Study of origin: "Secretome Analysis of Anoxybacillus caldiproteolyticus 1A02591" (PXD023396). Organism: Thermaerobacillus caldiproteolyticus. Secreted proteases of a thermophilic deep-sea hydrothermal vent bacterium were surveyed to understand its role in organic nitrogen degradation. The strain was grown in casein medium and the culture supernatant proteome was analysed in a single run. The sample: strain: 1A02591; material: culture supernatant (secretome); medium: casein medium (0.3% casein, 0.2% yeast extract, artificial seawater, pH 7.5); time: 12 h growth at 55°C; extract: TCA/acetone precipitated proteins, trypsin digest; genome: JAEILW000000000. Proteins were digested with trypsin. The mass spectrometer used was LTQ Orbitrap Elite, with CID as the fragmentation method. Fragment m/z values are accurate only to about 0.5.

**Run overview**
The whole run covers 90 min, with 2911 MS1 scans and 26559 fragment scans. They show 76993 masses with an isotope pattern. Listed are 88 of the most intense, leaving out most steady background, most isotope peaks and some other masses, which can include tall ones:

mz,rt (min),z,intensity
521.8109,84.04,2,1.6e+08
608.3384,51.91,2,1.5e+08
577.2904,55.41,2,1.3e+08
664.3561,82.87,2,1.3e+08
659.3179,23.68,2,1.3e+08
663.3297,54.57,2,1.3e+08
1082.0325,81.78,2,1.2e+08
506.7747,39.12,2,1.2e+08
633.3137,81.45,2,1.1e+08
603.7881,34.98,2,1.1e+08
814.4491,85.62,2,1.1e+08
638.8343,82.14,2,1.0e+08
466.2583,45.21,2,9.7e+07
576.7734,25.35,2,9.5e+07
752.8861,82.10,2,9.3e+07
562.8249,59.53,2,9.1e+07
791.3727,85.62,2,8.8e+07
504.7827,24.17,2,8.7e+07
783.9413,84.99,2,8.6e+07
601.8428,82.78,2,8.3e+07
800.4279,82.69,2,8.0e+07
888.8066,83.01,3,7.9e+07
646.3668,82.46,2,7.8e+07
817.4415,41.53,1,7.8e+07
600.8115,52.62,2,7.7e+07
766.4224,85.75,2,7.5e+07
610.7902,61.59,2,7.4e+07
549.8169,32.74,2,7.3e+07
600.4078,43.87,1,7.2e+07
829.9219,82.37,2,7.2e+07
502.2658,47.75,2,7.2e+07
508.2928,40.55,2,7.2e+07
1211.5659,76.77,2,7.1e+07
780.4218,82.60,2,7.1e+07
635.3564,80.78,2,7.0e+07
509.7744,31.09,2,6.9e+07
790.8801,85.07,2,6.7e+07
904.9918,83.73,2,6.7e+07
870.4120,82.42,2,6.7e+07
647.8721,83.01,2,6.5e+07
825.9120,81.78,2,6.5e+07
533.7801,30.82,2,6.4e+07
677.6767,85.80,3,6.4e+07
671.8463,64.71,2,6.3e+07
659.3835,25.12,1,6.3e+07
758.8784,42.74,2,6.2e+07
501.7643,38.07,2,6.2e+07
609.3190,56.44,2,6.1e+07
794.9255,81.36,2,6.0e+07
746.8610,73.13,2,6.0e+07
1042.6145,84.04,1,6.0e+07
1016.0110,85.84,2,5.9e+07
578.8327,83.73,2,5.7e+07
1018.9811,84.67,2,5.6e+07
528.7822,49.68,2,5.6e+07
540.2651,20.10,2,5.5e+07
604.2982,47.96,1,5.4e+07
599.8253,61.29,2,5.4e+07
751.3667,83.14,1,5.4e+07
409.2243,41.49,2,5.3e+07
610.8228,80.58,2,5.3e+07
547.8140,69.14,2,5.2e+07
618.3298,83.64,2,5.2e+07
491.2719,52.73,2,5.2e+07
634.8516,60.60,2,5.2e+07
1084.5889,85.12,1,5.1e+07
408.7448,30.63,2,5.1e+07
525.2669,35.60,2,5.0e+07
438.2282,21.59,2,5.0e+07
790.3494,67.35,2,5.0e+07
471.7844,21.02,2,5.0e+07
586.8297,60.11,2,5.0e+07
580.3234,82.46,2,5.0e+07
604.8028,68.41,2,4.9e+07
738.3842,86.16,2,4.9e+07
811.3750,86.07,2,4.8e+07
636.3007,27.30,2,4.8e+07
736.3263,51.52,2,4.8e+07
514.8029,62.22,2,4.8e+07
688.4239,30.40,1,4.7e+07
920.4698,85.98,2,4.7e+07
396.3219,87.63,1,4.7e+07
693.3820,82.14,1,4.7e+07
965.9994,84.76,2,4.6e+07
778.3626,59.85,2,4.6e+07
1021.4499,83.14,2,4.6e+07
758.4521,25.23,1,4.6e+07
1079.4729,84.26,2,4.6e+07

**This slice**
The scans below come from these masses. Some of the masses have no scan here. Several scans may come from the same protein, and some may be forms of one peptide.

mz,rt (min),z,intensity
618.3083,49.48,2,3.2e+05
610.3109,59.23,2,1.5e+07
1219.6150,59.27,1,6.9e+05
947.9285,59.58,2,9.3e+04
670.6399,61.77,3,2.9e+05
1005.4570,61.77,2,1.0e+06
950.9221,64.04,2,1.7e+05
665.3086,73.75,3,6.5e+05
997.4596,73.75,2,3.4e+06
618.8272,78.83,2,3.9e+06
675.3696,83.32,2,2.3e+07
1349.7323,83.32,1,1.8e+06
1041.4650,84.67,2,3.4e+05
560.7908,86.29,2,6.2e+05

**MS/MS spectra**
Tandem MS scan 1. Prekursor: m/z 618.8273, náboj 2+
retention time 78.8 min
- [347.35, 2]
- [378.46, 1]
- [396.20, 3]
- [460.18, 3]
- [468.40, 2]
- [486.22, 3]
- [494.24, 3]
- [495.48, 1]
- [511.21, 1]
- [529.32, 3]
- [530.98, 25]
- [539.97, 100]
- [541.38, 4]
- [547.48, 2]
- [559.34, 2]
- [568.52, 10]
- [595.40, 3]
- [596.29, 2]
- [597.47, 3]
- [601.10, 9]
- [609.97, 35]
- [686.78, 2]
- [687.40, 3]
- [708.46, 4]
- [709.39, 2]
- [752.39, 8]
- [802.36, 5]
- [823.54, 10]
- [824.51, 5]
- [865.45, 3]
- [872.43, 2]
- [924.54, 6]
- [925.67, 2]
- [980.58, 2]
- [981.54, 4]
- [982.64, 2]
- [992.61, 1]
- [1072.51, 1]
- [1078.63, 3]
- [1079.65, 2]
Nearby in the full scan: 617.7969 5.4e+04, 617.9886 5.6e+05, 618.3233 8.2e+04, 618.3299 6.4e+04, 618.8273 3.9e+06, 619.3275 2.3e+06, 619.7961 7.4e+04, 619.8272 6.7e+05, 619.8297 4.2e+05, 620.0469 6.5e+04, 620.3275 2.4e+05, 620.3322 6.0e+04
Peak identities: 347.35 y(3) +SIK; 494.24 y(4) +F; 595.40 y(5) +T; 708.46 y(6) +L; 823.54 y(7) +D; 924.54 y(8) +T; 981.54 y(9) +G; 1078.63 y(10) +P; 539.97 y(10)(2+); 568.52 y(11)(2+) +G; 529.32 b(6); 530.98 y(10)-H2O(2+); 559.34 y(11)-H2O(2+); 396.20 b(5)-H2O; 872.43 b(9)-H2O; 609.97 precursor-H2O(2+); 596.29 y(5) M+1; 824.51 y(7) M+1; 925.67 y(8) M+1; 982.64 y(9) M+1; 1079.65 y(10) M+1
Top candidate: TGPGTDLTFSIK (99%)
Protein: Aminopeptidase (HNR31_000594, A0A7V9Z4D5, Thermaerobacillus caldiproteolyticus)

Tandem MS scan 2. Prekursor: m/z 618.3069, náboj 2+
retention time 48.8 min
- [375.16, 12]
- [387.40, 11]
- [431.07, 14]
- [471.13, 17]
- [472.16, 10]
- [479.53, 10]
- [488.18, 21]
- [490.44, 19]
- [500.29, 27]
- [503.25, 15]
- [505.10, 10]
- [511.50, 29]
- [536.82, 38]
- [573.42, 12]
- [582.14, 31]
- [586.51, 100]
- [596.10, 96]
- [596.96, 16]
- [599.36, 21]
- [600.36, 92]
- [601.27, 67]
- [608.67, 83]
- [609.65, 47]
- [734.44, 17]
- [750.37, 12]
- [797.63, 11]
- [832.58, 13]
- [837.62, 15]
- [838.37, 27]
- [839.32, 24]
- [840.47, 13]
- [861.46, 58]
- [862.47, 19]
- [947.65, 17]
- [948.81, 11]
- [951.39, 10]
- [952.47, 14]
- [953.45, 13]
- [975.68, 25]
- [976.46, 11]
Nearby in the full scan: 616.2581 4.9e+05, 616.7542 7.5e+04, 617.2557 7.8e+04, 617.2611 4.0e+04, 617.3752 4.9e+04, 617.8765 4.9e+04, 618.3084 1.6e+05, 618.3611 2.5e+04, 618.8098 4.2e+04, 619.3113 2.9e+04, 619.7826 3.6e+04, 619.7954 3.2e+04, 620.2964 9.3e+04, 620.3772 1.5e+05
Peak identities: 861.46 y(8); 975.68 y(9) +N; 536.82 y(10)(2+) +P; 375.16 b(3) +YPN; 862.47 y(8) M+1
Top candidate: YPNPSM[+15.9949]AQLAK (90%)
Protein: Aminopeptidase (HNR31_000594, A0A7V9Z4D5, Thermaerobacillus caldiproteolyticus)

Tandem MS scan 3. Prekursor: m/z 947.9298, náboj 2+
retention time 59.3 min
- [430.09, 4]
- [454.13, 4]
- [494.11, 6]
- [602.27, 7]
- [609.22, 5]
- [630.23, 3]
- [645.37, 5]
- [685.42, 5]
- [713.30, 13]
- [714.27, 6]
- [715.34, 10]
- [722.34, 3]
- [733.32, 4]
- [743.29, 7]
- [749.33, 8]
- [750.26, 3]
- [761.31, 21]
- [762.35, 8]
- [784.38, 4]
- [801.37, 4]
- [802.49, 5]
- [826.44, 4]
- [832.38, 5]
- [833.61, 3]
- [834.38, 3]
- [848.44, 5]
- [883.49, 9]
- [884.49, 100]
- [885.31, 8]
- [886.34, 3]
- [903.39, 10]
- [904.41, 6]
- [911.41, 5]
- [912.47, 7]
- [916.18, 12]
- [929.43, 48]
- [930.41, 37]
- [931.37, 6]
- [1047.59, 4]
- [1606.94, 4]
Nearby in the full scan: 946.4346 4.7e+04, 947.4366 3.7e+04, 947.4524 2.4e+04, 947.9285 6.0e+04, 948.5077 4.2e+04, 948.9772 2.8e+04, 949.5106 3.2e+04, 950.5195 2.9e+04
Peak identities: 749.33 y(6); 848.44 y(7) +V; 713.30 y(12)(2+); 826.44 y(14)(2+) +NI; 912.47 y(16)(2+) +GD; 1047.59 b(10); 801.37 b(15)(2+); 903.39 y(16)-H2O(2+); 454.13 b(5)-NH3; 750.26 y(6) M+1
Top candidate: AGDNINEFADVPDDKM[+15.9949]K (99%)
Protein: Aminopeptidase (HNR31_000594, A0A7V9Z4D5, Thermaerobacillus caldiproteolyticus)

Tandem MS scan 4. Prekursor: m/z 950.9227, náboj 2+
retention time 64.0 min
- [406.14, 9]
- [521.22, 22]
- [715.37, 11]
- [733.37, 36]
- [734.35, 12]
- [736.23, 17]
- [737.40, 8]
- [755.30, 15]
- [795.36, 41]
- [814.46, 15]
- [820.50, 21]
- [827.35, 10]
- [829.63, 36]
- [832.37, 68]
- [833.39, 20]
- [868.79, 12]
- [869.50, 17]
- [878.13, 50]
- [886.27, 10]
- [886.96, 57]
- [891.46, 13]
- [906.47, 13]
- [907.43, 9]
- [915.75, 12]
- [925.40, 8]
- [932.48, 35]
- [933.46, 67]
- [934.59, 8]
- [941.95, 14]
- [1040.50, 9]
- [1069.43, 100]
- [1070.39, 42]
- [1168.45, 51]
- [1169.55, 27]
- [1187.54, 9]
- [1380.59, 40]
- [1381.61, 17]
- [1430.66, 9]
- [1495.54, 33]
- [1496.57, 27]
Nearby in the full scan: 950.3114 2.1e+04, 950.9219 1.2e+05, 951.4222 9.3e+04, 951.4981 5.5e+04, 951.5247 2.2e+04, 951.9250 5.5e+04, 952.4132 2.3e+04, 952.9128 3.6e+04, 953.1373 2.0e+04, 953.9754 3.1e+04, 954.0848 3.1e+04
Peak identities: 406.14 y(3) +KMK; 521.22 y(4) +D; 733.37 y(6) +PD; 832.37 y(7) +V; 1040.50 y(9) +AD[+21.9819]; 1187.54 y(10) +F; 1430.66 y(12) +NE; 829.63 y(14)(2+) +NI; 886.96 y(15)(2+) +D; 932.48 b(9); 1069.43 b(10) +D[+21.9819]; 1168.45 b(11) +V; 1380.59 b(13) +PD; 1495.54 b(14) +D; 715.37 y(6)-H2O; 814.46 y(7)-H2O; 820.50 y(14)-H2O(2+); 906.47 y(16)-H2O(2+); 878.13 b(16)(2+) or y(15)-H2O(2+); 941.95 precursor-H2O(2+); 734.35 y(6) M+1; 833.39 y(7) M+1; 1070.39 b(10) M+1; 1381.61 b(13) M+1; 1496.57 b(14) M+1
Top candidate: AGDNINEFADVPDDKMK plus a sodium ion in place of a proton (+21.982 Da), site not determined (90%)
Protein: Aminopeptidase (HNR31_000594, A0A7V9Z4D5, Thermaerobacillus caldiproteolyticus)

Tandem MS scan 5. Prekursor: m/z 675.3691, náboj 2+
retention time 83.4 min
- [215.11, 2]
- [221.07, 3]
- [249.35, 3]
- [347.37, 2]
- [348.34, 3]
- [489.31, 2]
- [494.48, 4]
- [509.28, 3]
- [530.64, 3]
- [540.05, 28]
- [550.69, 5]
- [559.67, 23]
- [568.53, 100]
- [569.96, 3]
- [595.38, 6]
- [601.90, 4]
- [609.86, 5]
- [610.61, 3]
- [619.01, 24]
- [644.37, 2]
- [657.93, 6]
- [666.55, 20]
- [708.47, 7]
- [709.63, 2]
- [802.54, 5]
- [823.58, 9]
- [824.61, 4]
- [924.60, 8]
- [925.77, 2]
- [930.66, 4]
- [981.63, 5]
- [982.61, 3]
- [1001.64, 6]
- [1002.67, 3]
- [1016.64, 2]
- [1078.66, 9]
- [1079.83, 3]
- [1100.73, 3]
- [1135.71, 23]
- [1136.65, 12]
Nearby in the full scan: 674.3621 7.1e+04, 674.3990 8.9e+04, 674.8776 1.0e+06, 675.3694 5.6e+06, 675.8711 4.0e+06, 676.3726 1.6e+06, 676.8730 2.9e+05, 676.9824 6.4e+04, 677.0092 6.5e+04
Compared with scan 1, the neutral mass is about 113.08 Da heavier. Shared peaks include scan 1's y(5), y(6), y(7), y(8), y(9), y(10), y(10)(2+) and y(11)(2+).
Peak identities: 347.37 y(3) +SIK; 494.48 y(4) +F; 595.38 y(5) +T; 708.47 y(6) +L; 823.58 y(7) +D; 924.60 y(8) +T; 981.63 y(9) +G; 1078.66 y(10) +P; 540.05 y(10)(2+); 1135.71 y(11) +G; 568.53 y(11)(2+); 619.01 y(12)(2+) +T; 215.11 b(2) +IT; 559.67 y(11)-H2O(2+); 509.28 b(6)-H2O; 666.55 precursor-H2O(2+); 709.63 y(6) M+1; 824.61 y(7) M+1; 925.77 y(8) M+1; 982.61 y(9) M+1; 1079.83 y(10) M+1; 1136.65 y(11) M+1
Top candidate: ITGPGTDLTFSIK (99%)
Protein: Aminopeptidase (HNR31_000594, A0A7V9Z4D5, Thermaerobacillus caldiproteolyticus)

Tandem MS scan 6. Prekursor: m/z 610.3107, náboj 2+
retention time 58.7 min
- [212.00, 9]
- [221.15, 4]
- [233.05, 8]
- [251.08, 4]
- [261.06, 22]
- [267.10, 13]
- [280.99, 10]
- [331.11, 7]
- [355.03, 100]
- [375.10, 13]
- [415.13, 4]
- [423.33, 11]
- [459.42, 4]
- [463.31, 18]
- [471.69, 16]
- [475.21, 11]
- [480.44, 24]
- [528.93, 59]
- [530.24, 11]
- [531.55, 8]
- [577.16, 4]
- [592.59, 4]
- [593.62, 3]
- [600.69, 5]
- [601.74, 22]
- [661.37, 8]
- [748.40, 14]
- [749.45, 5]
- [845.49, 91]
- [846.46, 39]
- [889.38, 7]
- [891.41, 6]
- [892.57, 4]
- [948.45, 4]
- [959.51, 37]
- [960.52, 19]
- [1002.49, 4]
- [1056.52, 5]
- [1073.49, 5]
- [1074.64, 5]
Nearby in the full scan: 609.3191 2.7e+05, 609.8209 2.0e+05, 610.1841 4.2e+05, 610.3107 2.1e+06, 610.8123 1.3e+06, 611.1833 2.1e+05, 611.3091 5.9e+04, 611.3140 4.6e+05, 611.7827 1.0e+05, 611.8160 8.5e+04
Relative to scan 2, this peptide measures about 15.99 Da lighter. Recurring here: scan 2's b(3). Shifted by that mass, divided by the ion's charge: scan 2's y(8) to 845.49, y(9) to 959.51, y(10)(2+) to 528.93.
Peak identities: 459.42 y(4); 530.24 y(5) +A; 661.37 y(6) +M; 748.40 y(7) +S; 845.49 y(8) +P; 423.33 y(8)(2+); 959.51 y(9) +N; 480.44 y(9)(2+); 528.93 y(10)(2+) +P; 261.06 b(2) +YP; 375.10 b(3) +N; 889.38 b(8); 1002.49 b(9) +L; 1073.49 b(10) +A; 233.05 a(2); 749.45 y(7) M+1; 846.46 y(8) M+1; 960.52 y(9) M+1
Top candidate: YPNPSMAQLAK (99%)
Protein: Aminopeptidase (HNR31_000594, A0A7V9Z4D5, Thermaerobacillus caldiproteolyticus)

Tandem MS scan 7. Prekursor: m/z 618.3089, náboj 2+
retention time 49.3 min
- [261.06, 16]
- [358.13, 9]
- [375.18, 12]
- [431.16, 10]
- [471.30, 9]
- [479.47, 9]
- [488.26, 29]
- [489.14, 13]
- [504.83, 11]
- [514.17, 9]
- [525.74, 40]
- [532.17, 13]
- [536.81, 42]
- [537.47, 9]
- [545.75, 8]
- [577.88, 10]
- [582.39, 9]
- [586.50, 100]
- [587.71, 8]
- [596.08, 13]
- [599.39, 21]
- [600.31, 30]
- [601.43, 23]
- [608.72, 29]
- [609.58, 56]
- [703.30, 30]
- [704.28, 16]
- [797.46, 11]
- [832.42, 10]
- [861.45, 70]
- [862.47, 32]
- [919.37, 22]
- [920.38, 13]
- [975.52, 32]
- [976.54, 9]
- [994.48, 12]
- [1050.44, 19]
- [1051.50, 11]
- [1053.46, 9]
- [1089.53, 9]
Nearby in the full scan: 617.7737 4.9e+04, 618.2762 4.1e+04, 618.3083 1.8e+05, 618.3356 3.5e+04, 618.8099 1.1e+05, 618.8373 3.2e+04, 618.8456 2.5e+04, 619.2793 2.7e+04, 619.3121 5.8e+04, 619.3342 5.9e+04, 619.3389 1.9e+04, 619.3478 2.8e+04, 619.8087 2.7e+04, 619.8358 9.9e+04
Same precursor as scan 2. Recurring here: scan 2's b(3), y(8), y(9) and y(10)(2+).
Peak identities: 861.45 y(8); 431.16 y(8)(2+); 975.52 y(9) +N; 488.26 y(9)(2+); 536.81 y(10)(2+) +P; 261.06 b(2) +YP; 375.18 b(3) +N; 1089.53 b(10); 358.13 b(3)-NH3; 609.58 precursor-H2O(2+); 862.47 y(8) M+1; 976.54 y(9) M+1
Top candidate: YPNPSM[+15.9949]AQLAK (90%)
Protein: Aminopeptidase (HNR31_000594, A0A7V9Z4D5, Thermaerobacillus caldiproteolyticus)

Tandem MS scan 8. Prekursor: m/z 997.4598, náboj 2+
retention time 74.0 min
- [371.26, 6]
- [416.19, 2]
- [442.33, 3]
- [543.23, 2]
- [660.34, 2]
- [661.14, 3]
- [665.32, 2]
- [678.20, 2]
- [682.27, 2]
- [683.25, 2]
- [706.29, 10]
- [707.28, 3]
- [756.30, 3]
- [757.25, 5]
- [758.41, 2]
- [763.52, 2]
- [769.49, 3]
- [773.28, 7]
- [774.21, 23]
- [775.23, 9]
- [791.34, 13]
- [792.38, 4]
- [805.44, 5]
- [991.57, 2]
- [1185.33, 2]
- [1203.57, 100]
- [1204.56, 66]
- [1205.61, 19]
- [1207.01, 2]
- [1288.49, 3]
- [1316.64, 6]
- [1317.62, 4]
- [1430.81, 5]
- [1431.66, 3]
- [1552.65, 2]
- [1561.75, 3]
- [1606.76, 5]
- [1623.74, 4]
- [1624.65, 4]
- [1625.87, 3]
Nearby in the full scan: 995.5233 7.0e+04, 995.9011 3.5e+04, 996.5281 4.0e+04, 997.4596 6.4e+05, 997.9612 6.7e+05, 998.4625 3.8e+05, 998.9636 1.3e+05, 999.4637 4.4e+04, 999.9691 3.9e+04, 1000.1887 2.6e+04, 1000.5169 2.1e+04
Peak identities: 371.26 y(3) +PVR; 442.33 y(4) +A; 543.23 y(5) +T; 706.29 y(6) +Y; 805.44 y(7) +V; 991.57 y(9) +GE; 1203.57 y(11) +PD; 1316.64 y(12) +I; 1430.81 y(13) +N; 1561.75 y(14) +M; 678.20 b(6); 791.34 b(7) +I; 1288.49 b(12); 1552.65 b(14) +YT; 1623.74 b(15) +A; 416.19 b(4)-NH3; 660.34 b(6)-H2O; 661.14 b(6)-NH3; 773.28 b(7)-H2O; 774.21 b(7)-NH3; 1606.76 b(15)-NH3; 707.28 y(6) M+1; 775.23 b(7)-NH3 M+1; 792.38 b(7) M+1; 1204.56 y(11) M+1; 1317.62 y(12) M+1; 1431.66 y(13) M+1; 1624.65 b(15) M+1
Top candidate: C[+57.0215]SGQMNIPDGEVYTAPVR (99%)
Protein: Aminopeptidase (HNR31_000594, A0A7V9Z4D5, Thermaerobacillus caldiproteolyticus)

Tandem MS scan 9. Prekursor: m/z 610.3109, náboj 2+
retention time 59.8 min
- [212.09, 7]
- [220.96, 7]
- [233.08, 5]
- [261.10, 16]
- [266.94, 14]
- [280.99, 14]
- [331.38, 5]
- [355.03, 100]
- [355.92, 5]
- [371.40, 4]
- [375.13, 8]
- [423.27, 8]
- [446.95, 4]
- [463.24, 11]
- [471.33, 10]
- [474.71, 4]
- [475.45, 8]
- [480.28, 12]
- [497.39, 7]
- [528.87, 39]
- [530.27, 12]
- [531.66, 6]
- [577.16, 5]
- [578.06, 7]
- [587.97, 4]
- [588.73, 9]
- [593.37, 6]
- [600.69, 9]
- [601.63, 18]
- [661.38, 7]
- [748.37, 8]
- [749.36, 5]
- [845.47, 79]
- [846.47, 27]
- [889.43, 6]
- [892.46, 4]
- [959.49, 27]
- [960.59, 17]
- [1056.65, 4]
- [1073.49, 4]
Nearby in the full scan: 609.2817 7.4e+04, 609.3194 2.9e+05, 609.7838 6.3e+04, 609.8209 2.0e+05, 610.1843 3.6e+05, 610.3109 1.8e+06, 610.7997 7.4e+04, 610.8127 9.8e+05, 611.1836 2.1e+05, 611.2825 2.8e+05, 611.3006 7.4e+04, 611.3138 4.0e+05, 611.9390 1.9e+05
The same precursor as scan 6. Shared peaks include scan 6's y(5), y(6), y(7), y(8), y(8)(2+), y(9), y(9)(2+) and y(10)(2+).
Peak identities: 530.27 y(5); 661.38 y(6) +M; 748.37 y(7) +S; 845.47 y(8) +P; 423.27 y(8)(2+); 959.49 y(9) +N; 480.28 y(9)(2+); 528.87 y(10)(2+) +P; 261.10 b(2) +YP; 375.13 b(3) +N; 889.43 b(8); 1073.49 b(10) +LA; 471.33 y(9)-H2O(2+); 233.08 a(2); 749.36 y(7) M+1; 846.47 y(8) M+1; 960.59 y(9) M+1
Top candidate: YPNPSMAQLAK (99%)
Protein: Aminopeptidase (HNR31_000594, A0A7V9Z4D5, Thermaerobacillus caldiproteolyticus)

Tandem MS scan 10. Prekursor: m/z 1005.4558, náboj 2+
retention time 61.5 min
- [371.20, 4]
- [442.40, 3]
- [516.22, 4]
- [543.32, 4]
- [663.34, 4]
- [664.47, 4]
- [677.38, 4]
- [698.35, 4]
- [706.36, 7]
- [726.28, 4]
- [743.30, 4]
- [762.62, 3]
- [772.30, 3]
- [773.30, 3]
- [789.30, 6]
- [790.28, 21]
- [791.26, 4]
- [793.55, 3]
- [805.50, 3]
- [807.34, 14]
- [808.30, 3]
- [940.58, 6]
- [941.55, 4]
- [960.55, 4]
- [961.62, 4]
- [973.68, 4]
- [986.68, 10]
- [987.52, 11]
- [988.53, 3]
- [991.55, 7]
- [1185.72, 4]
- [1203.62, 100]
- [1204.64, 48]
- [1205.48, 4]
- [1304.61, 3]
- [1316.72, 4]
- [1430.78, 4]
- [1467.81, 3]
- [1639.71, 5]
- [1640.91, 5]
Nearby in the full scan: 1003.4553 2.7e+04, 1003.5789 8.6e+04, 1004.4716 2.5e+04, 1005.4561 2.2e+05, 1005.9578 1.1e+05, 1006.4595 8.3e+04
Relative to scan 8, the neutral mass is about 15.99 Da heavier. Recurring here: that scan's y(4), y(5), y(6), y(7), y(9), y(11), y(12) and y(13). Shifted by that mass: scan 8's b(7) to 807.34, b(12) to 1304.61, b(15) to 1639.71.
Peak identities: 371.20 y(3) +PVR; 442.40 y(4) +A; 543.32 y(5) +T; 706.36 y(6) +Y; 805.50 y(7) +V; 991.55 y(9) +GE; 1203.62 y(11) +PD; 1316.72 y(12) +I; 1430.78 y(13) +N; 807.34 b(7); 1205.48 b(11); 1304.61 b(12) +V; 1639.71 b(15) +YTA; 973.68 y(9)-H2O; 1185.72 y(11)-H2O; 789.30 b(7)-H2O; 790.28 b(7)-NH3; 791.26 b(7)-NH3 M+1; 808.30 b(7) M+1; 1204.64 y(11) M+1; 1640.91 b(15) M+1
Top candidate: C[+57.0215]SGQM[+15.9949]NIPDGEVYTAPVR (99%)
Protein: Aminopeptidase (HNR31_000594, A0A7V9Z4D5, Thermaerobacillus caldiproteolyticus)

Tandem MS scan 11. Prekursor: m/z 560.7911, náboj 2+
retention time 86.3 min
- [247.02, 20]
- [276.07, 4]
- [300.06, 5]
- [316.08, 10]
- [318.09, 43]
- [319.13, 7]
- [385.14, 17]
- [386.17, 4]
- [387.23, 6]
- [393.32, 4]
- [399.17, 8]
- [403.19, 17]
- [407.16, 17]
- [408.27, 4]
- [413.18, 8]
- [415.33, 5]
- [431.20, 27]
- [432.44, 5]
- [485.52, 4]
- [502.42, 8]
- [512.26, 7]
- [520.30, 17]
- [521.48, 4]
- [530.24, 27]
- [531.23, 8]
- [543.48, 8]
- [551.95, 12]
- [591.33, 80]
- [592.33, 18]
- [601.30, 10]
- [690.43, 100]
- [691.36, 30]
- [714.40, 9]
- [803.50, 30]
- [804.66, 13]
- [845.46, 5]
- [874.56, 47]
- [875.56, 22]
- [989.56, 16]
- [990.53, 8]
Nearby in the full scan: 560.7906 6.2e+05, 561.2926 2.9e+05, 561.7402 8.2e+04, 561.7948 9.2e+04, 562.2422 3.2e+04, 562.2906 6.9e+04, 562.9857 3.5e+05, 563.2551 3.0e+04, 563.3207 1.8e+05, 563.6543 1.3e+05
Peak identities: 276.07 y(2) +EK; 407.16 y(3) +M; 520.30 y(4) +L; 591.33 y(5) +A; 690.43 y(6) +V; 803.50 y(7) +L; 874.56 y(8) +A; 989.56 y(9) +D; 247.02 b(2) +MD; 318.09 b(3) +A; 431.20 b(4) +L; 530.24 b(5) +V; 601.30 b(6) +A; 714.40 b(7) +L; 845.46 b(8) +M; 393.32 y(7)-H2O(2+); 300.06 b(3)-H2O; 413.18 b(4)-H2O; 512.26 b(5)-H2O; 403.19 a(4); 551.95 precursor-H2O(2+); 408.27 y(3) M+1; 521.48 y(4) M+1; 531.23 b(5) M+1; 592.33 y(5) M+1; 691.36 y(6) M+1; 804.66 y(7) M+1; 875.56 y(8) M+1; 990.53 y(9) M+1
Top candidate: MDALVALMEK (99%)
Protein: Aminopeptidase (HNR31_000594, A0A7V9Z4D5, Thermaerobacillus caldiproteolyticus)

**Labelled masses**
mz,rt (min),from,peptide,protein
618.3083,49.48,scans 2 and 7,YPNPSM[+15.9949]AQLAK,Aminopeptidase (A0A7V9Z4D5)
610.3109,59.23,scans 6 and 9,YPNPSMAQLAK,Aminopeptidase (A0A7V9Z4D5)
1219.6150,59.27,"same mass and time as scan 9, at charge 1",YPNPSMAQLAK,Aminopeptidase (A0A7V9Z4D5)
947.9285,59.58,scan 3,AGDNINEFADVPDDKM[+15.9949]K,Aminopeptidase (A0A7V9Z4D5)
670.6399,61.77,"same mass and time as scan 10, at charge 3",C[+57.0215]SGQM[+15.9949]NIPDGEVYTAPVR,Aminopeptidase (A0A7V9Z4D5)
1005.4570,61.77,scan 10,C[+57.0215]SGQM[+15.9949]NIPDGEVYTAPVR,Aminopeptidase (A0A7V9Z4D5)
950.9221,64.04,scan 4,AGDNINEFADVPDDKMK with a sodium ion in place of a proton (+21.982 Da) (unlocalised),Aminopeptidase (A0A7V9Z4D5)
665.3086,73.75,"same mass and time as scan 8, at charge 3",C[+57.0215]SGQMNIPDGEVYTAPVR,Aminopeptidase (A0A7V9Z4D5)
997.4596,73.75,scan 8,C[+57.0215]SGQMNIPDGEVYTAPVR,Aminopeptidase (A0A7V9Z4D5)
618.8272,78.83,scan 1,TGPGTDLTFSIK,Aminopeptidase (A0A7V9Z4D5)
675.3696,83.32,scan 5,ITGPGTDLTFSIK,Aminopeptidase (A0A7V9Z4D5)
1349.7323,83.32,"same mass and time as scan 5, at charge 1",ITGPGTDLTFSIK,Aminopeptidase (A0A7V9Z4D5)
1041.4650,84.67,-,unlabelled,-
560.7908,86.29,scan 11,MDALVALMEK,Aminopeptidase (A0A7V9Z4D5)

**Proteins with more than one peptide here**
- Scans 1, 2, 3, 4, 5, 6, 7, 8, 9, 10 and 11: 6 peptides of Aminopeptidase (HNR31_000594, A0A7V9Z4D5, Thermaerobacillus caldiproteolyticus). These scans cover residues 96-112, 138-148, 173-182, 188-200 and 207-224 of its 371 residues.